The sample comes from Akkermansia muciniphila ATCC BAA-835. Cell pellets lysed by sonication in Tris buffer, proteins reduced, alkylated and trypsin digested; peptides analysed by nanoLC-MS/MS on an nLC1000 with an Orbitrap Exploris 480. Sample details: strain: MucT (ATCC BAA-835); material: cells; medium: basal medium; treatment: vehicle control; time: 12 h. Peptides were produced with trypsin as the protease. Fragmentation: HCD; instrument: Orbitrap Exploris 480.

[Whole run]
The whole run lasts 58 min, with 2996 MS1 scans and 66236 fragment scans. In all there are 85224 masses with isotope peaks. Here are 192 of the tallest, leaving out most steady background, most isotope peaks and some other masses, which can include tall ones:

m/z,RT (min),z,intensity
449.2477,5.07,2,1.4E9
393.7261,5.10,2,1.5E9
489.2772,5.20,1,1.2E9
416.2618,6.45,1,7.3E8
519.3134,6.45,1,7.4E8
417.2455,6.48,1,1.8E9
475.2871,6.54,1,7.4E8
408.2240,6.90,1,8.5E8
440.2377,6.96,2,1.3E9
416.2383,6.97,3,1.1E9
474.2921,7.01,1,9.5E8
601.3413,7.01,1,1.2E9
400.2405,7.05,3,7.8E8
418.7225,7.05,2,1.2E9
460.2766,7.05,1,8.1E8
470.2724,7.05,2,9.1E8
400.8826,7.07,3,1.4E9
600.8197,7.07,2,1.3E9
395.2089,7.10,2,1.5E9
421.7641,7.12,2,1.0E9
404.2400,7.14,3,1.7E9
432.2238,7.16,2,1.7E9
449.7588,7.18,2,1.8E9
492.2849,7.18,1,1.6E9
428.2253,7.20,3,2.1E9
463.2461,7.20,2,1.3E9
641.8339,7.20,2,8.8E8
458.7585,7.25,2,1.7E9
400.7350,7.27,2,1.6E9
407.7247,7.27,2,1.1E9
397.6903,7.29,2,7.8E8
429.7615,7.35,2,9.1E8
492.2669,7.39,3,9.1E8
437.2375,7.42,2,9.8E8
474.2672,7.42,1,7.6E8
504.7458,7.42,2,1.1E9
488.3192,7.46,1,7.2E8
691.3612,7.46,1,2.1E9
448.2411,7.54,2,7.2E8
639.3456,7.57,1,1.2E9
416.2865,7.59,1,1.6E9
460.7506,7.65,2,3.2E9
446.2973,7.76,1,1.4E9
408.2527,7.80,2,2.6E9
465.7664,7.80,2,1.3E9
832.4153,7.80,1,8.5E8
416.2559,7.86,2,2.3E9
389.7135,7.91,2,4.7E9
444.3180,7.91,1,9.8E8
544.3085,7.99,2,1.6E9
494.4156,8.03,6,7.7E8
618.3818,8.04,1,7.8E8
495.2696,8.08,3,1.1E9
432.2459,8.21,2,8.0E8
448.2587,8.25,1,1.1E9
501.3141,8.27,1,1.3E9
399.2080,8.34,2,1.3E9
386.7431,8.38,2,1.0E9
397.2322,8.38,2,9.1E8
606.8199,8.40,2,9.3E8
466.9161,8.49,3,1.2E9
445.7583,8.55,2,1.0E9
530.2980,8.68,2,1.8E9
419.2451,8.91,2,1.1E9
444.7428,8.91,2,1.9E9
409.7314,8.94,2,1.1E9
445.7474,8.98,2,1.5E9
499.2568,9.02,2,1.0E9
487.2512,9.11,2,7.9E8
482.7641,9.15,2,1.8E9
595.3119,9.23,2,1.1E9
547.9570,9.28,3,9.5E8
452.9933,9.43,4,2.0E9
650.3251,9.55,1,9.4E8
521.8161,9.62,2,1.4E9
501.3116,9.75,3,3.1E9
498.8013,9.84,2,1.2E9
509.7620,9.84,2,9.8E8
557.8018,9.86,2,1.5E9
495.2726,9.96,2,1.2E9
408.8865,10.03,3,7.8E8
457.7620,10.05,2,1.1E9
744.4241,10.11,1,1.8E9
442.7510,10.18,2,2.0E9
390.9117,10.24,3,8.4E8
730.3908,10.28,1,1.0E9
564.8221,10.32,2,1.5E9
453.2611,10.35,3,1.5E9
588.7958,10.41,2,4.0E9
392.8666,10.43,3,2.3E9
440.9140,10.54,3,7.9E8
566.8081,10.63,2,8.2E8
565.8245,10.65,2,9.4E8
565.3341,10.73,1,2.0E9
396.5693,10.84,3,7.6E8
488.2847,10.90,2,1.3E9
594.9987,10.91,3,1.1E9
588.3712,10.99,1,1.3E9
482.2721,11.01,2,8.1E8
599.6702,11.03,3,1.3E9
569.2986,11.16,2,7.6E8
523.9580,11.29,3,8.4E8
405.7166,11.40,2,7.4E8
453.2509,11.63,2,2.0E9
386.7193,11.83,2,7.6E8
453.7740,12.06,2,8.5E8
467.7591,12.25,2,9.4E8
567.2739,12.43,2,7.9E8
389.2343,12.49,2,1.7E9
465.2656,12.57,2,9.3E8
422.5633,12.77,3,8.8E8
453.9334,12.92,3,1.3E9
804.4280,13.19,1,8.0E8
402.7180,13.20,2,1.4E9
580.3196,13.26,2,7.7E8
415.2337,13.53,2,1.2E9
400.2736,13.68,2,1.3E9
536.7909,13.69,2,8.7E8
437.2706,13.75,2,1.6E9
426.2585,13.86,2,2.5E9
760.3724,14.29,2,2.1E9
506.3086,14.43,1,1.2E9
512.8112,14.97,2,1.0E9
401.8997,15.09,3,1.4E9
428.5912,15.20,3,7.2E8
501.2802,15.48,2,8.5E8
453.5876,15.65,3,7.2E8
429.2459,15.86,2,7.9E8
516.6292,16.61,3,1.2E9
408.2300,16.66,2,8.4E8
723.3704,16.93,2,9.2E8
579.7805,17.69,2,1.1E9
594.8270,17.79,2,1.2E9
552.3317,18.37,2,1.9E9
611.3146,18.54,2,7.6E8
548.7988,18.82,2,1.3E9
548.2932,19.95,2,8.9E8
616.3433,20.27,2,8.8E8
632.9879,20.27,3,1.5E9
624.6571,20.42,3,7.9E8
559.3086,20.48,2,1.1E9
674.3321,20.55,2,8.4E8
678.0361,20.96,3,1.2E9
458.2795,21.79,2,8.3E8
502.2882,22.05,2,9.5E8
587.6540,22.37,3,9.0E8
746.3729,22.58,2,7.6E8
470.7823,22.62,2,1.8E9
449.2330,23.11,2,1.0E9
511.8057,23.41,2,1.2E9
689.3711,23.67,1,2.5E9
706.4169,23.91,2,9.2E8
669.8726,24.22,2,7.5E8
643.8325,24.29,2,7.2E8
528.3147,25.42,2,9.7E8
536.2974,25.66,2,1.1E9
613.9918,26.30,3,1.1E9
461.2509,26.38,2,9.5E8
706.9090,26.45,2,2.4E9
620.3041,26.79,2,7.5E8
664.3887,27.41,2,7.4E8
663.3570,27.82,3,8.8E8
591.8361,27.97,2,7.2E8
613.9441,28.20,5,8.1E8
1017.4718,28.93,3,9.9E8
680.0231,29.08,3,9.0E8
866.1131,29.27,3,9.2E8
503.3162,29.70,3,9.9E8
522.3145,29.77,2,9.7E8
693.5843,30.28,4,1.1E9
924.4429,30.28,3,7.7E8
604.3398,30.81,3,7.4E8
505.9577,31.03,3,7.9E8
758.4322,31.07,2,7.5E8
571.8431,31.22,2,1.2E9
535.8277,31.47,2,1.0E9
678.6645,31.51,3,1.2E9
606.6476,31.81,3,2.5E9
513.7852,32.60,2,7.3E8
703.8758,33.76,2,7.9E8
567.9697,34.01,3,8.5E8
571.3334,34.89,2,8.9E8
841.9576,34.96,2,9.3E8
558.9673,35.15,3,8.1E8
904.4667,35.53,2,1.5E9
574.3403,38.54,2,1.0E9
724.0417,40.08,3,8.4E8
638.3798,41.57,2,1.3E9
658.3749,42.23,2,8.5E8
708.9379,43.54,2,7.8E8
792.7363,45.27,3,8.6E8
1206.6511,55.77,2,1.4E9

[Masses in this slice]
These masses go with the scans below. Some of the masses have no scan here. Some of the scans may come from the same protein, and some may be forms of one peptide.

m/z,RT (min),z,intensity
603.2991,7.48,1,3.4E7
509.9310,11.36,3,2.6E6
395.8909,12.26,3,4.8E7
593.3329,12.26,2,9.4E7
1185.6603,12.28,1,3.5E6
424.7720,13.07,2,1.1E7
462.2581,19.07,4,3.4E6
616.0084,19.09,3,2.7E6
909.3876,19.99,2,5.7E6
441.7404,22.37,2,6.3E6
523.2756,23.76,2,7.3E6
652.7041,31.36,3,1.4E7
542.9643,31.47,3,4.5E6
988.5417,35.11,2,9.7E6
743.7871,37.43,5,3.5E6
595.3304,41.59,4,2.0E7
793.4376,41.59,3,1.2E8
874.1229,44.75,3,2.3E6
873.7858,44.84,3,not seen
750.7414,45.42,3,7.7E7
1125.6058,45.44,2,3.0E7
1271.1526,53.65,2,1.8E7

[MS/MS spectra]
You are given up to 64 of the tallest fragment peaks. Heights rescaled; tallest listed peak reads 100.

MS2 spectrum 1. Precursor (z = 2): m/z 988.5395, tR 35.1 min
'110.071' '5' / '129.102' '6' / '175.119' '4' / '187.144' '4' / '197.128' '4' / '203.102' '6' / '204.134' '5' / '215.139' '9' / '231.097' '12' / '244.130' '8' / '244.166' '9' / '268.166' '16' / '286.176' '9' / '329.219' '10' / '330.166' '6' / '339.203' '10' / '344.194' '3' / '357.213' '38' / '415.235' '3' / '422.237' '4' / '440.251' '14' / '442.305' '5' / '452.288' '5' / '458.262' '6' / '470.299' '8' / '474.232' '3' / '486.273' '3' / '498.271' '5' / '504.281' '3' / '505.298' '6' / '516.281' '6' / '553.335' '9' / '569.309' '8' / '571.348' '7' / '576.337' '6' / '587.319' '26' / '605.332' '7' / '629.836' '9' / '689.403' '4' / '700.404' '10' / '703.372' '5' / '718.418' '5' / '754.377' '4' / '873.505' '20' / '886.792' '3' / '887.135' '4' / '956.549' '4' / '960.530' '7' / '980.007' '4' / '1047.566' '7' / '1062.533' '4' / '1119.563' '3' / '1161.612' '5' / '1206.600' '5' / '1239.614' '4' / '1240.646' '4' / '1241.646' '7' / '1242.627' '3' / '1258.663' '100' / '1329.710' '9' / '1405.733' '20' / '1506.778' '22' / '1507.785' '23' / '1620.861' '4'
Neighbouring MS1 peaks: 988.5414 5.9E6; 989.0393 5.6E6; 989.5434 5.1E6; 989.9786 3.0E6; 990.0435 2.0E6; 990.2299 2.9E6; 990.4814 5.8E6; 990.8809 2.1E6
Fragment ions:
mz,ion
129.10,y1-H2O
187.14,a2
197.13,b2-H2O
204.13,y2
215.14,b2
244.13,internal TAA
268.17,b3-H2O
286.18,b3
329.22,a4
339.20,b4-H2O
357.21,b4
442.31,a5
452.29,b5-H2O
470.30,b5
505.30,y5
553.34,b6-H2O
571.35,b6
576.34,y6
629.84,y13++
700.40,b7-H2O
703.37,y14++
718.42,b7
873.51,y9
960.53,y10
1047.57,y11
1161.61,y12
1240.65,y13-H2O
1241.65,y13-NH3
1258.66,y13
1405.73,y14
1506.78,y15
1507.79,y15 13C
Assignment: LTAAITFPNSSPSLASTLGK (high, 99%)
Source protein: Extracellular solute-binding protein family 5 (Amuc_1853, B2UN56)

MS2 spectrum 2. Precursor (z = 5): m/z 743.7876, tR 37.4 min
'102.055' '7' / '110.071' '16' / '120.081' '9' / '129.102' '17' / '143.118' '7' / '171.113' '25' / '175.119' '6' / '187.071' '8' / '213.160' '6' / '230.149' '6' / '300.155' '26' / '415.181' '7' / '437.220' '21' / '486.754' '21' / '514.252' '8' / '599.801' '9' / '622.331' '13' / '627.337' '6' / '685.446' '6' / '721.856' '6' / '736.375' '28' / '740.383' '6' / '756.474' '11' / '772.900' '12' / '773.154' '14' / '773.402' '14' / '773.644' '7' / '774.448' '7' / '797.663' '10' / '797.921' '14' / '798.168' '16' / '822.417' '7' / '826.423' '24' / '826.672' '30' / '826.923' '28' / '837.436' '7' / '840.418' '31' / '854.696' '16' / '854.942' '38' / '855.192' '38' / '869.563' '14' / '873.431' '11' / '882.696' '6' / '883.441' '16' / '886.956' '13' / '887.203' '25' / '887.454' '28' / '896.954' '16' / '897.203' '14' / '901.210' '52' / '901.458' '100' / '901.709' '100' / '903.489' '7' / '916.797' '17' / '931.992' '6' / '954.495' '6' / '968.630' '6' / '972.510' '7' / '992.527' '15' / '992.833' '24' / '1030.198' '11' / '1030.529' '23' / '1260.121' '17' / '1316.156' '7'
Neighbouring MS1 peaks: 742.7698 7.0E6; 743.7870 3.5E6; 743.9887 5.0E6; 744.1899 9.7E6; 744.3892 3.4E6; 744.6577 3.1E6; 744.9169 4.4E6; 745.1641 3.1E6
Fragment ions:
mz,ion
102.06,E immonium
110.07,H immonium
143.12,a2
171.11,b2
175.12,y1
300.16,b3
415.18,internal GELD
437.22,y7++
486.75,y8++
599.80,y10++
622.33,y5
627.34,b6
736.38,y6
740.38,p-NH3^5
837.44,b8-NH3
840.42,y20+++
873.43,y7
916.80,y22+++
954.50,y23+++
972.51,y8
1030.20,y25+++
1030.53,y25+++ 13C
1260.12,y20++
Assignment: IGELDVLNITKPELWHERMEIPEVHNGYINR (fairly high, 90%)
Source protein: Extracellular solute-binding protein family 5 (Amuc_1853, B2UN56)

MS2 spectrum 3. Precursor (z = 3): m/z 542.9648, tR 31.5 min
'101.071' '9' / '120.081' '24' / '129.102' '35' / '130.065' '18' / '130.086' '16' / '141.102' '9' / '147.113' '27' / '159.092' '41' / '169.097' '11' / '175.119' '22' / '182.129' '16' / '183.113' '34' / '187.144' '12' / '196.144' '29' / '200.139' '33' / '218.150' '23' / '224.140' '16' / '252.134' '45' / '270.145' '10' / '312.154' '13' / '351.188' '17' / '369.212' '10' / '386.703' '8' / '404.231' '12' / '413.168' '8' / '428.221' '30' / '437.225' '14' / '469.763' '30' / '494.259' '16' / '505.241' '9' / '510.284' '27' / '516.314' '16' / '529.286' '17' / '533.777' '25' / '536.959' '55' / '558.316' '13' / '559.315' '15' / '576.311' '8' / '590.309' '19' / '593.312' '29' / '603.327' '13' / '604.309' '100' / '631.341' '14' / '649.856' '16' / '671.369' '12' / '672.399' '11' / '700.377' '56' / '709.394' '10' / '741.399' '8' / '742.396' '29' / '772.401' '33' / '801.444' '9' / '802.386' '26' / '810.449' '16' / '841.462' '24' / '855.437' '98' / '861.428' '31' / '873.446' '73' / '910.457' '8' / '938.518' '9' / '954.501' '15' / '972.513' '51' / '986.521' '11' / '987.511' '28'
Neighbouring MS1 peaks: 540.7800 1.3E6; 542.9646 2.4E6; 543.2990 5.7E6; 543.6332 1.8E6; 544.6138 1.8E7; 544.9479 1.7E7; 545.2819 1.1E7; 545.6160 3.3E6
Fragment ions:
mz,ion
101.07,a1
129.10,y1-H2O
130.09,y1-NH3
147.11,y1
159.09,W immonium
200.14,a2
218.15,y2
312.15,b3-NH3
404.23,y3
510.28,b9-H2O++
529.29,y8++
536.96,p-H2O+++
590.31,y4
593.31,y9++
603.33,b10-H2O++
649.86,y10++
700.38,y11++
709.39,b6-NH3
741.40,y12-NH3++
802.39,y6
Assignment: QVTLQRVPDWWAK (high, 99%)
Source protein: Extracellular solute-binding protein family 5 (Amuc_1853, B2UN56)

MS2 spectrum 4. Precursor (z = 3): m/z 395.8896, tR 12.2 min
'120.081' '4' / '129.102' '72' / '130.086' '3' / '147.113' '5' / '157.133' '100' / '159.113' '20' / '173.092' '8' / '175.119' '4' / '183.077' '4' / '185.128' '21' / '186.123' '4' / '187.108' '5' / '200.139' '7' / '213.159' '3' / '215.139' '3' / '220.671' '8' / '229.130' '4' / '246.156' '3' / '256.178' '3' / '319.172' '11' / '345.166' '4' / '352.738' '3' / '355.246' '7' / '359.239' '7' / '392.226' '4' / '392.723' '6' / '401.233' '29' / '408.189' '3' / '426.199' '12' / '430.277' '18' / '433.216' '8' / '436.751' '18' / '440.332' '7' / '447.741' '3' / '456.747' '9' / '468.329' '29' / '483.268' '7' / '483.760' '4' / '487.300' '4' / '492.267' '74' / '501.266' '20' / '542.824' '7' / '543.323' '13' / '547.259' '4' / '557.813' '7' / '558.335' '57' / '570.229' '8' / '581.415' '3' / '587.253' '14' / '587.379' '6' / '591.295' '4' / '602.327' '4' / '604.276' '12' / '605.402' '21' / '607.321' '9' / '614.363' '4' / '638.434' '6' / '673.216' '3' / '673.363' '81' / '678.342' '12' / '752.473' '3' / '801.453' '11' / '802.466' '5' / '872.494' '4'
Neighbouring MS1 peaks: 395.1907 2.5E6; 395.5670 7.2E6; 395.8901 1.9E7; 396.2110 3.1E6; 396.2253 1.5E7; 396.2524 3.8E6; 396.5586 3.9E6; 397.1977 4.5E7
Fragment ions:
mz,ion
157.13,a2
185.13,b2
200.14,internal AK
229.13,y2-NH3
246.16,y2
359.24,y3
392.23,y8-H2O++
392.72,y8-NH3++
401.23,y8++
430.28,y4
436.75,y9++
492.27,y10-H2O++
557.81,y11++
558.34,y6
673.36,y7
801.45,y8
872.49,y9
Assignment: AIEAKDGAALRA (fairly high, 90%)
Source protein: Large ribosomal subunit protein bL20 (rplT, B2ULJ1)

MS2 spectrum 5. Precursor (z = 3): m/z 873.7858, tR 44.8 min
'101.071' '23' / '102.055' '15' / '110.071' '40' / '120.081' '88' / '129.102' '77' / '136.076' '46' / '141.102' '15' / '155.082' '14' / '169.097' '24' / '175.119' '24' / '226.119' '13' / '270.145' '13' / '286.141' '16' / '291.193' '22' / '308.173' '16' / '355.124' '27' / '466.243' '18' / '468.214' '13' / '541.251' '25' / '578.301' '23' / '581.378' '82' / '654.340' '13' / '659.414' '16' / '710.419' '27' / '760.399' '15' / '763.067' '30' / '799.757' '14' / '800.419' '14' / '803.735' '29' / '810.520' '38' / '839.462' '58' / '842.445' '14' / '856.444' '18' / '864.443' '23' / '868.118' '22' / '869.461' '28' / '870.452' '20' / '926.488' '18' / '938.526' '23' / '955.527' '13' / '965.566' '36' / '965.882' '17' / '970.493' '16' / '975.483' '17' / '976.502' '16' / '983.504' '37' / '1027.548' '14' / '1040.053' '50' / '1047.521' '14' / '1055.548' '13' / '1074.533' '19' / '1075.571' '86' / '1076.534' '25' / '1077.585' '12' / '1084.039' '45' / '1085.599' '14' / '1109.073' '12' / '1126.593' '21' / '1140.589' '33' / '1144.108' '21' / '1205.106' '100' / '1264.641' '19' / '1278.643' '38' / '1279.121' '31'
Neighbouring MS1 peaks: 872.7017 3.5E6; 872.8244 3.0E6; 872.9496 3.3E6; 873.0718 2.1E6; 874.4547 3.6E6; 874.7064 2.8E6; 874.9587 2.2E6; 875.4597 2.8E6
Fragment ions:
mz,ion
101.07,Q immonium
110.07,H immonium
120.08,F immonium
136.08,Y immonium
175.12,y1
466.24,y3
541.25,b5
578.30,y9++
654.34,b6
763.07,y19+++
864.44,b8-NH3
868.12,p-NH3+++
926.49,y15++
983.50,y16++
1040.05,y17++
1075.57,y18++
1144.11,y19++
Assignment: GFQHALNIQNIIDITFRGDYQR (fairly high, 90%)
Source protein: Extracellular solute-binding protein family 5 (Amuc_1853, B2UN56)
Looks chimeric with: YVADRMKWLYDNRDLIGGLEFVEEPPVLR (4+, m/z 874.21): y5 581.38, y6 710.42, y7 839.46, y8 938.53, y9 1085.60

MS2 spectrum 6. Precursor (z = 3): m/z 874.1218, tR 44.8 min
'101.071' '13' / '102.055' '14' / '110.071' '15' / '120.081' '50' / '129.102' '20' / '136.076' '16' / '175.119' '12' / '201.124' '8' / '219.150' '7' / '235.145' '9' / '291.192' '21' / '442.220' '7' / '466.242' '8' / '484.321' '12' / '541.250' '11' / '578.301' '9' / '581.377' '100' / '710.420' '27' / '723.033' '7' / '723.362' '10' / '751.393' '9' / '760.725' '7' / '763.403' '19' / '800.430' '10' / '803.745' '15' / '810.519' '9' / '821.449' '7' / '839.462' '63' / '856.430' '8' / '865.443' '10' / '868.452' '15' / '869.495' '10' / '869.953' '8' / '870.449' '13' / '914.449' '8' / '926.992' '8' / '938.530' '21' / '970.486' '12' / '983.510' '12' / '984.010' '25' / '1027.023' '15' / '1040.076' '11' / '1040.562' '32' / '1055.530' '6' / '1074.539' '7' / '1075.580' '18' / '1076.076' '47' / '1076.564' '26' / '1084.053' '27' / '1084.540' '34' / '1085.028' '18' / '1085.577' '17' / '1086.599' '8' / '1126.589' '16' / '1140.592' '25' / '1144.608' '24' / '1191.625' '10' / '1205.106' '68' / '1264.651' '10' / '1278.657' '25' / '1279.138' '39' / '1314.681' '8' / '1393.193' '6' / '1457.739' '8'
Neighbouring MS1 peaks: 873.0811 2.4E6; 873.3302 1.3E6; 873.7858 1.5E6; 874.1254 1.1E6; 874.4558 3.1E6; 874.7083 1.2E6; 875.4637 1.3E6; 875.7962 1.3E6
Fragment ions:
mz,ion
101.07,Q immonium
110.07,H immonium
120.08,F immonium
136.08,Y immonium
175.12,y1
466.24,y3
541.25,b5
578.30,y9++
763.40,y19+++
868.45,p-NH3+++
870.45,y14++
926.99,y15++
983.51,b17-NH3++
984.01,y16++
1040.56,y17++
1076.08,y18++
1144.61,y19++
Assignment: GFQHALNIQN[Deamidated]IIDITFRGDYQR (low, 45%); alternatively GFQHALNIQNIIDITFRGDYQR via the M+1 peak (very low, 20%); alternatively GFQHALNIQ[Deamidated]NIIDITFRGDYQR (very low, 15%); alternatively GFQHALN[Deamidated]IQNIIDITFRGDYQR (very low, 5%)
Either deamidation, or the instrument picked a heavier isotope.
Source protein: Extracellular solute-binding protein family 5 (Amuc_1853, B2UN56)

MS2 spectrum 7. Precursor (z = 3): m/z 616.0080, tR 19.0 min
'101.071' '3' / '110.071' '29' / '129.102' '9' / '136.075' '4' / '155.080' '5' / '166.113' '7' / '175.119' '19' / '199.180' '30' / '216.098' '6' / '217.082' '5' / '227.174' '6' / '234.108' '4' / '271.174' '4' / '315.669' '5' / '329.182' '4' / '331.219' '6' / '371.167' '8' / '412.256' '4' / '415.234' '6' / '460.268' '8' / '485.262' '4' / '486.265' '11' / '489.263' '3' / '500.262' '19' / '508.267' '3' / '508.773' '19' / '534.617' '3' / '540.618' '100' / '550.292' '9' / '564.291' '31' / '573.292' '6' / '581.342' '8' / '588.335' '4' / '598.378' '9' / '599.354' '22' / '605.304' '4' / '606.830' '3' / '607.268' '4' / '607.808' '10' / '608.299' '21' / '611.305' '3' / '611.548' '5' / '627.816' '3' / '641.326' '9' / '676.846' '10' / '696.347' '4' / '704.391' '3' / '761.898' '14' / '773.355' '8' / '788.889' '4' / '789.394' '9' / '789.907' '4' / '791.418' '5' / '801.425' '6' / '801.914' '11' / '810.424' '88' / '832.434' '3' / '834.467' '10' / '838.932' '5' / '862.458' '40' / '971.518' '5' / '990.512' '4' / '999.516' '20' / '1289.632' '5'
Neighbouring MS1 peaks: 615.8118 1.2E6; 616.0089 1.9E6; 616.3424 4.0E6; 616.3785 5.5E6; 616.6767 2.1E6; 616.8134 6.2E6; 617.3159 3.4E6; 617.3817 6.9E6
Fragment ions:
mz,ion
110.07,H immonium
166.11,y2++
175.12,y1
199.18,a2
227.17,b2
315.67,y5++
331.22,y2
508.27,y13+++
540.62,y14+++
564.29,y9-NH3++
641.33,y10++
676.85,y11++
761.90,y13++
801.43,y14-H2O++
801.91,y14-NH3++
810.42,y14++
Assignment: IIPGIAHKWAESPDRR (fairly high, 90%)
Source protein: Extracellular solute-binding protein family 5 (Amuc_1853, B2UN56)
Looks chimeric with: GRFVPFSAHQS (2+, m/z 616.81): y2 234.11, y3 371.17, b4 460.27, b6 704.39, y7 773.36, b7 791.42, b8 862.46, b9 999.52

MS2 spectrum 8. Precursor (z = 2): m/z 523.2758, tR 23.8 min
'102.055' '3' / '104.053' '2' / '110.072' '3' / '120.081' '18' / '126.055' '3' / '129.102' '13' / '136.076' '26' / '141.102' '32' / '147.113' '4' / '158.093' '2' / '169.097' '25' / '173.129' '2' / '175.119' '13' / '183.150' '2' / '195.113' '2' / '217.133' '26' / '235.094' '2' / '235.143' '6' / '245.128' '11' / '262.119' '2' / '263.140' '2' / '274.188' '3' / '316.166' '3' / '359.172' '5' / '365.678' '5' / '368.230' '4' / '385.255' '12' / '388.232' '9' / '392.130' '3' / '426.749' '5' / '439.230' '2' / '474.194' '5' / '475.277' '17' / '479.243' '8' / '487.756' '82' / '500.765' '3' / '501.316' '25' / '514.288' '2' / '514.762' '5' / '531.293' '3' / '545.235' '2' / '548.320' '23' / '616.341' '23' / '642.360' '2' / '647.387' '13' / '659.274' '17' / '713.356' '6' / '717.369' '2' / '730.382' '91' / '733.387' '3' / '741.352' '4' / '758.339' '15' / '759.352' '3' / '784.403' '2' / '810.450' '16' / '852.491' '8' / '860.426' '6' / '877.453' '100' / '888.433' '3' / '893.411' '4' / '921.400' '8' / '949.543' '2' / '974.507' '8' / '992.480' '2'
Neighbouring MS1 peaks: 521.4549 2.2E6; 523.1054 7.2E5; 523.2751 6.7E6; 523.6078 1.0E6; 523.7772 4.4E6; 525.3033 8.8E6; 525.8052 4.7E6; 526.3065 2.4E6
Fragment ions:
mz,ion
120.08,F immonium
141.10,a2
158.09,y1-NH3
169.10,b2
175.12,y1
217.13,internal PF-CO
245.13,internal PF
262.12,internal FN
274.19,y2
316.17,b3
359.17,internal PFN
388.23,y3
439.23,y7++
479.24,y8-NH3++
487.76,y8++
501.32,y4
514.76,p-NH3++
545.24,b5
616.34,y5
713.36,y6-NH3
730.38,y6
860.43,y7-NH3
877.45,y7
974.51,y8
Assignment: APFNDLNVR (high, 99%)
Source protein: Extracellular solute-binding protein family 5 (Amuc_1853, B2UN56)
Looks chimeric with: TDRDNGVYVYPLR (3+, m/z 523.27): y3 385.26, y4 548.32, y5 647.39, b6 659.27, b7 758.34, y6 810.45, b8 921.40

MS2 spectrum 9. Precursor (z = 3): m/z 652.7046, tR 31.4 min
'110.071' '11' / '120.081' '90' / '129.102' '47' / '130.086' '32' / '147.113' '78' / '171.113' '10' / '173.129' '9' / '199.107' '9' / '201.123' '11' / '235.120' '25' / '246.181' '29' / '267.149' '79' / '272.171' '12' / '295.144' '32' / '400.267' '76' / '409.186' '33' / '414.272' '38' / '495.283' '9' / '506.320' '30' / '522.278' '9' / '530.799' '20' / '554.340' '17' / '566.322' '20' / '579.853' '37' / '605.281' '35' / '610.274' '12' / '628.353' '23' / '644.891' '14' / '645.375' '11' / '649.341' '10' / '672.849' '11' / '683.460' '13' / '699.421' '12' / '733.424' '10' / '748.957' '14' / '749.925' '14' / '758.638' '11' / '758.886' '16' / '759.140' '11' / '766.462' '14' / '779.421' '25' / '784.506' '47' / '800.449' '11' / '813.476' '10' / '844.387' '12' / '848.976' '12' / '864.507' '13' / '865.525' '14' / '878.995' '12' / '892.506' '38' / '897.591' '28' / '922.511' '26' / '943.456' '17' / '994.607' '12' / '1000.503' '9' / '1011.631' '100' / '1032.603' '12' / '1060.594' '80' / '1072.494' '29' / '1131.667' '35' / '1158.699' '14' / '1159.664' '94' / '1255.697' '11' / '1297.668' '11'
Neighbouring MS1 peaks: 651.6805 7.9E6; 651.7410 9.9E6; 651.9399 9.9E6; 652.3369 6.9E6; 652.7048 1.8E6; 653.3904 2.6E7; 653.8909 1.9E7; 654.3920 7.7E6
Fragment ions: none
Assignment: unassigned
Part of the spectrum fits: FFNLTRLPAVK (2+, m/z 653.39): y1 147.11, y2 246.18, b2 295.14, b3 409.19, y4 414.27, y6 683.46, b6 779.42, y7 784.51, b7 892.51, y8 897.59, y9 1011.63, b9 1060.59, y10 1158.70, b10 1159.66

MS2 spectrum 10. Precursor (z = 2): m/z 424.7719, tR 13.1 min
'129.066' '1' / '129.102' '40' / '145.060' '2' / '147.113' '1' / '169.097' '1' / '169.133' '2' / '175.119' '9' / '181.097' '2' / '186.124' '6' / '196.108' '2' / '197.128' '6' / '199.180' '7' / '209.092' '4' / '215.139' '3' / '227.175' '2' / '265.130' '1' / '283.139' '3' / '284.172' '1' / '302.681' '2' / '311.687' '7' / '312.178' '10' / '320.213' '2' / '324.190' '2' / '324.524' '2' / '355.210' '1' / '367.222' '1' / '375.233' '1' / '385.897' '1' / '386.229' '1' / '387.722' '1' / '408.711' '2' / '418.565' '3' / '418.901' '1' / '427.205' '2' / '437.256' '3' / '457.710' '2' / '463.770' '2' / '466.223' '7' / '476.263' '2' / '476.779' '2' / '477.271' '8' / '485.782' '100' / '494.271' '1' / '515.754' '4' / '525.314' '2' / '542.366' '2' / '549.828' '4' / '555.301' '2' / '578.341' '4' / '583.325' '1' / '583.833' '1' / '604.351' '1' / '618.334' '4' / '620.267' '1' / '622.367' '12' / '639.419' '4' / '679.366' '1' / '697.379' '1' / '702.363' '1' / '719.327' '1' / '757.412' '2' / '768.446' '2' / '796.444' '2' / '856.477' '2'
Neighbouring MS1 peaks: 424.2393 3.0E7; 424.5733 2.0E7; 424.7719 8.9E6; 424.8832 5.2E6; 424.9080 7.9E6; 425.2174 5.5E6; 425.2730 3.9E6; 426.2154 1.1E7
Fragment ions:
mz,ion
129.10,y1-H2O
147.11,y1
199.18,a2
227.18,b2
284.17,y2
311.69,y6++
355.21,y3
525.31,y5
622.37,y6
Assignment: IIPGIAHK (fairly high, 90%)
Source protein: Extracellular solute-binding protein family 5 (Amuc_1853, B2UN56)

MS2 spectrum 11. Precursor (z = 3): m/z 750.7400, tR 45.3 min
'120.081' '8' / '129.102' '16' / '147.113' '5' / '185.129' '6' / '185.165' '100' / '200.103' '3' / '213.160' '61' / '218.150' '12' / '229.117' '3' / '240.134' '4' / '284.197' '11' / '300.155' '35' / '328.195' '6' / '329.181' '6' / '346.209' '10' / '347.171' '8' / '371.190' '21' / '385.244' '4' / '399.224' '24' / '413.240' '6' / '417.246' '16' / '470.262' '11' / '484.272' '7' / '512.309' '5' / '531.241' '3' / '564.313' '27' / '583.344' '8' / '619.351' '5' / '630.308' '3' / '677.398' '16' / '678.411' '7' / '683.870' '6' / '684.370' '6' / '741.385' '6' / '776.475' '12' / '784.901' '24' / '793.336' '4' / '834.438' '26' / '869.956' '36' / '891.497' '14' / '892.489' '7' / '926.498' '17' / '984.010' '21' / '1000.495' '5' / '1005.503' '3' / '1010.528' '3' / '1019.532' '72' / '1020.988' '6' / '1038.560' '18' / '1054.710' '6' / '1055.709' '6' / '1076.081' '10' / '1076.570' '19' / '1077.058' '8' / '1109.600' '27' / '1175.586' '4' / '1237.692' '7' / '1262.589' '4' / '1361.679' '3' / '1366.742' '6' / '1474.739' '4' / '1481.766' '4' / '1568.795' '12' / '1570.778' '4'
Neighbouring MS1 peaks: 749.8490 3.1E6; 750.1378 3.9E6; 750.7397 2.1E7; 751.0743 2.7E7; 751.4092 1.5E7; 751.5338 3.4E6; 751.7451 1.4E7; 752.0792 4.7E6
Fragment ions:
mz,ion
120.08,F immonium
129.10,y1-H2O
147.11,y1
185.13,internal LA
185.17,a2
200.10,internal AQ
213.16,b2
218.15,y2
229.12,internal DL
284.20,b3
300.16,internal LAD
329.18,y3-NH3
346.21,y3
347.17,internal FAQ
371.19,internal ADLA
399.22,b4
413.24,internal LADL
417.25,y4
512.31,b5
564.31,y5
583.34,b6
619.35,y11++
677.40,y6
683.87,y12++
684.37,y12++ 13C
741.39,y13++
776.48,y7
784.90,y14++
834.44,y15++
869.96,y16++
891.50,y8
926.50,y17++
984.01,y18++
1010.53,y19-H2O++
1019.53,y19++
1038.56,y9
1076.08,y20++
1109.60,y10
1237.69,y11
1366.74,y12
1474.74,b14
1481.77,y13
1568.80,y14
Assignment: VLADLAVSDEKAFDVIFAQAK (high, 99%)
Source protein: Large ribosomal subunit protein bL20 (rplT, B2ULJ1)

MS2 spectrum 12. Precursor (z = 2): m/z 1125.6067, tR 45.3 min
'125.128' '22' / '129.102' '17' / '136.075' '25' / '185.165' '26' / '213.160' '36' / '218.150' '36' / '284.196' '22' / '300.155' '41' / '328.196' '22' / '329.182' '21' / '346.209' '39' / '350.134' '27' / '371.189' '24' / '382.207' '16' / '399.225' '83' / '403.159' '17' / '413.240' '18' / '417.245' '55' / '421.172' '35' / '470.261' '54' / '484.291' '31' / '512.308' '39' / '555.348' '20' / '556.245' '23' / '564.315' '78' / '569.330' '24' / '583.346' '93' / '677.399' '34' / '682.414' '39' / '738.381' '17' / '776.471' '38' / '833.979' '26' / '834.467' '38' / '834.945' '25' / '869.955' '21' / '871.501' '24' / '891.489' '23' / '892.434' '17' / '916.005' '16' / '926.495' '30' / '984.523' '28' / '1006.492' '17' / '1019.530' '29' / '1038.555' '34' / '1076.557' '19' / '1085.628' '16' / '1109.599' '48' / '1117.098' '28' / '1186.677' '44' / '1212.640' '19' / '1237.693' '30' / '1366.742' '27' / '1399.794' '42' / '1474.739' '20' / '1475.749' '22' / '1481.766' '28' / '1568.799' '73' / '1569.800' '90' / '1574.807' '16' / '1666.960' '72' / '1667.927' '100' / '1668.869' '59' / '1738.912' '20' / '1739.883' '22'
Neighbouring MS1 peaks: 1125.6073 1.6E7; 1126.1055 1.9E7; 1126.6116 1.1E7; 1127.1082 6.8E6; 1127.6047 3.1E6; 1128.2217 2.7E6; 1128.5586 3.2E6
Same neutral mass as scan 11, at another charge and at about the same time. Shared peaks include that scan's y10, y11, y12, y13, y14, y16++, y17++ and y19++.
Fragment ions:
mz,ion
129.10,y1-H2O
185.17,a2
213.16,b2
218.15,y2
284.20,b3
300.16,internal LAD
328.20,y3-H2O
329.18,y3-NH3
346.21,y3
399.23,b4
413.24,internal LADL
417.25,y4
512.31,b5
555.35,a6
564.32,y5
583.35,b6
677.40,y6
682.41,b7
776.47,y7
834.95,b16-H2O++
869.96,y16++
891.49,y8
926.50,y17++
1019.53,y19++
1038.56,y9
1109.60,y10
1117.10,p-NH3++
1212.64,b12
1237.69,y11
1366.74,y12
1474.74,b14
1475.75,b14 13C
1481.77,y13
1568.80,y14
1569.80,y14 13C
1738.91,y16
Assignment: VLADLAVSDEKAFDVIFAQAK (high, 99%)
Source protein: Large ribosomal subunit protein bL20 (rplT, B2ULJ1)
Looks chimeric with: EGYAYPAVNVTTIEVINGALR (2+, m/z 1125.60): b3 350.13, b4 421.17, y8 871.50, y10 1085.63, y11 1186.68, y13 1399.79, y16 1666.96

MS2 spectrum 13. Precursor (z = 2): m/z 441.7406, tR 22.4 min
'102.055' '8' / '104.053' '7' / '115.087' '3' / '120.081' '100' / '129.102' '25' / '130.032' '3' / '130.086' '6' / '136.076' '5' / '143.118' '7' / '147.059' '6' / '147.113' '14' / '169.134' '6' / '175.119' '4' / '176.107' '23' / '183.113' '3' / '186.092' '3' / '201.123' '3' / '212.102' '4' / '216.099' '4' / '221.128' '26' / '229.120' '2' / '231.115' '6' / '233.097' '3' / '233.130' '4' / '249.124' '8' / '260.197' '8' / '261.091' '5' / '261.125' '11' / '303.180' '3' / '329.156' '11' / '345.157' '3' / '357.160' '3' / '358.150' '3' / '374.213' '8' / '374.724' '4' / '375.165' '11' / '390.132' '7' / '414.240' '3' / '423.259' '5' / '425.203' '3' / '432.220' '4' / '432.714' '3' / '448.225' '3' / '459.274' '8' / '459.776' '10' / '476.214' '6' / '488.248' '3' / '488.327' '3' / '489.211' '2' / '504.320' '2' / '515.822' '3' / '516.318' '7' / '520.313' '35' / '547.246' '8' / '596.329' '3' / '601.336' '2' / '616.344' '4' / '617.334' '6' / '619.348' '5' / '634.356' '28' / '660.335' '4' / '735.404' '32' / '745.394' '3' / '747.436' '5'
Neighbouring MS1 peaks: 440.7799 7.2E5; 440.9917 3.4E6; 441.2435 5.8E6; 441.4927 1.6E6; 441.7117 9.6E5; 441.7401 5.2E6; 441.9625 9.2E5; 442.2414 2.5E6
Fragment ions:
mz,ion
120.08,F immonium
129.10,y1-H2O
130.09,y1-NH3
136.08,Y immonium
147.11,y1
212.10,internal NP
216.10,internal TN
221.13,a2
231.12,b2-H2O
233.13,internal PY-CO
249.12,b2
260.20,y2
261.13,internal PY
345.16,b3-H2O
375.17,internal NPY
423.26,y3
476.21,internal TNPY
488.25,internal NPYI
520.31,y4
617.33,y5-NH3
634.36,y5
735.40,y6
Assignment: FTNPYIK (high, 99%)
Source protein: Extracellular solute-binding protein family 5 (Amuc_1853, B2UN56)

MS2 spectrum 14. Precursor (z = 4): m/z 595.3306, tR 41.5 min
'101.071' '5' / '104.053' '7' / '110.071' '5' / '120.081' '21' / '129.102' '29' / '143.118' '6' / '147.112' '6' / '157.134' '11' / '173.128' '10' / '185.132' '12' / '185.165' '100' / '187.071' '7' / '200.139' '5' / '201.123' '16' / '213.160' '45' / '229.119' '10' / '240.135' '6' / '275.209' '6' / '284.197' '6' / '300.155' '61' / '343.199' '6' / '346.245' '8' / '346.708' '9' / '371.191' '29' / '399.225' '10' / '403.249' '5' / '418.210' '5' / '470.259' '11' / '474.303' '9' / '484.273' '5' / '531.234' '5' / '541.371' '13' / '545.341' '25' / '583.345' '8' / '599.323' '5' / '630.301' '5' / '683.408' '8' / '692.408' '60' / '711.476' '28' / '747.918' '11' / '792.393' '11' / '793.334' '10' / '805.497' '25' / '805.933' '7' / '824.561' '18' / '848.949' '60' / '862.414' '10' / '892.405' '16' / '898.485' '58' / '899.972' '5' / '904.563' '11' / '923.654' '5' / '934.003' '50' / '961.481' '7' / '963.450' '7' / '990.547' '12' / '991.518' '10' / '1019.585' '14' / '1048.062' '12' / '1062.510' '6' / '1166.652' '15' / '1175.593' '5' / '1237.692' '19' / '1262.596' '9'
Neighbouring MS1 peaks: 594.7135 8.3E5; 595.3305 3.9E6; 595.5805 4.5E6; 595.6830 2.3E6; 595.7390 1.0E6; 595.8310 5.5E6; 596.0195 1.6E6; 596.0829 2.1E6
Relative to scan 12, the neutral mass is about 128.09 Da heavier. Recurring here: that scan's b2, b3, b4 and b6. Moved by the same mass: scan 12's y2 to 346.25 (y3 here), y3 to 474.30 (y4 here), y4 to 545.34 (y5 here), y5 to 692.41 (y6 here), y6 to 805.50 (y7 here).
Fragment ions:
mz,ion
101.07,Q immonium
120.08,F immonium
129.10,y1-H2O
147.11,y1
185.17,a2
187.07,internal AD
200.14,internal KA
201.12,internal DL-CO
213.16,b2
229.12,internal DL
275.21,y2
284.20,b3
300.16,internal LAD
346.25,y3
346.71,y6++
371.19,internal ADLA
399.23,b4
403.25,y7++
418.21,internal FAQA
474.30,y4
545.34,y5
583.35,b6
599.32,y16+++
692.41,y6
747.92,y13++
805.50,y7
848.95,y15++
898.49,y16++
904.56,y8
934.00,y17++
990.55,y18++
1019.59,y9
1048.06,y19++
1166.65,y10
1237.69,y11
Assignment: VLADLAVSDEKAFDVIFAQAKK (high, 99%)
Source protein: Large ribosomal subunit protein bL20 (rplT, B2ULJ1)
Looks chimeric with: MEKPFTQVLGLPALLK (3+, m/z 595.68): y5 541.37, y7 711.48, y8 824.56, b7 862.41, b8 961.48

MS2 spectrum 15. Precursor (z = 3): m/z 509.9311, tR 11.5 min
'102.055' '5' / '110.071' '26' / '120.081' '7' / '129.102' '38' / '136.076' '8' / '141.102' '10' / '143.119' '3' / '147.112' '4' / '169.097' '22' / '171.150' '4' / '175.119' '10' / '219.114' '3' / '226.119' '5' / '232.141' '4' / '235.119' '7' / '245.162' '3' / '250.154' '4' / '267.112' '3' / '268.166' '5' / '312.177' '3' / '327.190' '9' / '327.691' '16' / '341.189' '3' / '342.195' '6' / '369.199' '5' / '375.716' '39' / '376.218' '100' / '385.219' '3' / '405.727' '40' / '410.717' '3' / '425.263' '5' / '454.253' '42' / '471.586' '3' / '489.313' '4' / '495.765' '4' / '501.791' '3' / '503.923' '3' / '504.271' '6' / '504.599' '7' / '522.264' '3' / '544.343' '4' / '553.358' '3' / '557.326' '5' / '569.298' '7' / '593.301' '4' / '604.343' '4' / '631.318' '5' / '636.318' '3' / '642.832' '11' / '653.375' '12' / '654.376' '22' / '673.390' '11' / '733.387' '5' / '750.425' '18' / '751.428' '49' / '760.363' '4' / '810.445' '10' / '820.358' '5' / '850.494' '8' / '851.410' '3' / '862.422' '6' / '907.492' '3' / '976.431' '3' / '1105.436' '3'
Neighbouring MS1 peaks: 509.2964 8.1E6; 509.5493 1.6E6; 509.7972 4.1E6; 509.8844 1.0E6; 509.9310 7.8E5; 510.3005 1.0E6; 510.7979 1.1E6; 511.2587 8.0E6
Fragment ions:
mz,ion
102.06,E immonium
120.08,F immonium
175.12,y1
226.12,b2-H2O
245.16,y4++
471.59,y11+++
489.31,y4
495.77,y8++
503.92,p-H2O+++
569.30,y9++
604.34,y5
642.83,y10++
733.39,y6
862.42,y7
Assignment: DKFFKEEDSKVR (fairly high, 90%)
Source protein: Extracellular solute-binding protein family 5 (Amuc_1853, B2UN56)

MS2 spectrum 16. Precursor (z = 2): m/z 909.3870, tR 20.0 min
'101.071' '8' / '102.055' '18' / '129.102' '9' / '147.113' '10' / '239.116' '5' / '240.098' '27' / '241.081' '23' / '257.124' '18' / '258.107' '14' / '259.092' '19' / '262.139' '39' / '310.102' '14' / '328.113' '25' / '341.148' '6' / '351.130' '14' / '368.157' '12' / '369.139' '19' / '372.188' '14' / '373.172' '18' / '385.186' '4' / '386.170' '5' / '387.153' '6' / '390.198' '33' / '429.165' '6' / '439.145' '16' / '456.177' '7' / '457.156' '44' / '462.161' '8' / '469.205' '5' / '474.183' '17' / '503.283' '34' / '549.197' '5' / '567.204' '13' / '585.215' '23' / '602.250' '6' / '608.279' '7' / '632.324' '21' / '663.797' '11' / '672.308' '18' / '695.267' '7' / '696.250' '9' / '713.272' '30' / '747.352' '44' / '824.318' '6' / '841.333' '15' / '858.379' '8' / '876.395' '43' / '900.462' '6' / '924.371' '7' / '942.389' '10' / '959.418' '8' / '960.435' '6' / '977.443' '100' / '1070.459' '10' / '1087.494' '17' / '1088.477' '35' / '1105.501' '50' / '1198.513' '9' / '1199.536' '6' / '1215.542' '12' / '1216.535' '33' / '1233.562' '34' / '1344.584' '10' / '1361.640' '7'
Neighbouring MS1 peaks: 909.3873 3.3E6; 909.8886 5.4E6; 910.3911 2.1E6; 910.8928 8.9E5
Fragment ions: none
Assignment: no peptide assigned

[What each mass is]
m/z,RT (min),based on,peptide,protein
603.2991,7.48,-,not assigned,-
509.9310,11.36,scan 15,DKFFKEEDSKVR,Extracellular solute-binding protein family 5 (B2UN56)
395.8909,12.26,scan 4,AIEAKDGAALRA,rplT
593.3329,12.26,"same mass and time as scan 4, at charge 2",AIEAKDGAALRA,rplT
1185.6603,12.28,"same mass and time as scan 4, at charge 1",AIEAKDGAALRA,rplT
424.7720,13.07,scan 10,IIPGIAHK,Extracellular solute-binding protein family 5 (B2UN56)
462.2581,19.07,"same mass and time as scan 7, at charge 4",IIPGIAHKWAESPDRR,Extracellular solute-binding protein family 5 (B2UN56)
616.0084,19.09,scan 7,IIPGIAHKWAESPDRR,Extracellular solute-binding protein family 5 (B2UN56)
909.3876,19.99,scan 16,not assigned,-
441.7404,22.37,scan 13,FTNPYIK,Extracellular solute-binding protein family 5 (B2UN56)
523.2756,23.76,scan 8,APFNDLNVR,Extracellular solute-binding protein family 5 (B2UN56)
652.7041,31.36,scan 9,not assigned,-
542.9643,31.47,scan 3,QVTLQRVPDWWAK,Extracellular solute-binding protein family 5 (B2UN56)
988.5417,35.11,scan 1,LTAAITFPNSSPSLASTLGK,Extracellular solute-binding protein family 5 (B2UN56)
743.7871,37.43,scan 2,IGELDVLNITKPELWHERMEIPEVHNGYINR,Extracellular solute-binding protein family 5 (B2UN56)
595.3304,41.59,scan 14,VLADLAVSDEKAFDVIFAQAKK,rplT
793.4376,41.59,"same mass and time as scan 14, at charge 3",VLADLAVSDEKAFDVIFAQAKK,rplT
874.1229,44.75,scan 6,GFQHALNIQN[Deamidated]IIDITFRGDYQR (uncertain),Extracellular solute-binding protein family 5 (B2UN56)
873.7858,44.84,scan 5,GFQHALNIQNIIDITFRGDYQR,Extracellular solute-binding protein family 5 (B2UN56)
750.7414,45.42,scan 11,VLADLAVSDEKAFDVIFAQAK,rplT
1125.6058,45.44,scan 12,VLADLAVSDEKAFDVIFAQAK,rplT
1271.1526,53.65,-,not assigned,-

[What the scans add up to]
- Scans 1, 2, 3, 5, 6, 7, 8, 10, 13 and 15: 9 peptides of Extracellular solute-binding protein family 5 (Amuc_1853, B2UN56). These scans cover residues 67-78, 184-199, 318-330, 361-391, 412-420, 422-443, 454-460 and 495-514 of its 734 residues.
- Scans 4, 11, 12 and 14: 3 peptides of Large ribosomal subunit protein bL20 (rplT, B2ULJ1). These scans cover residues 94-127 of its 127 residues.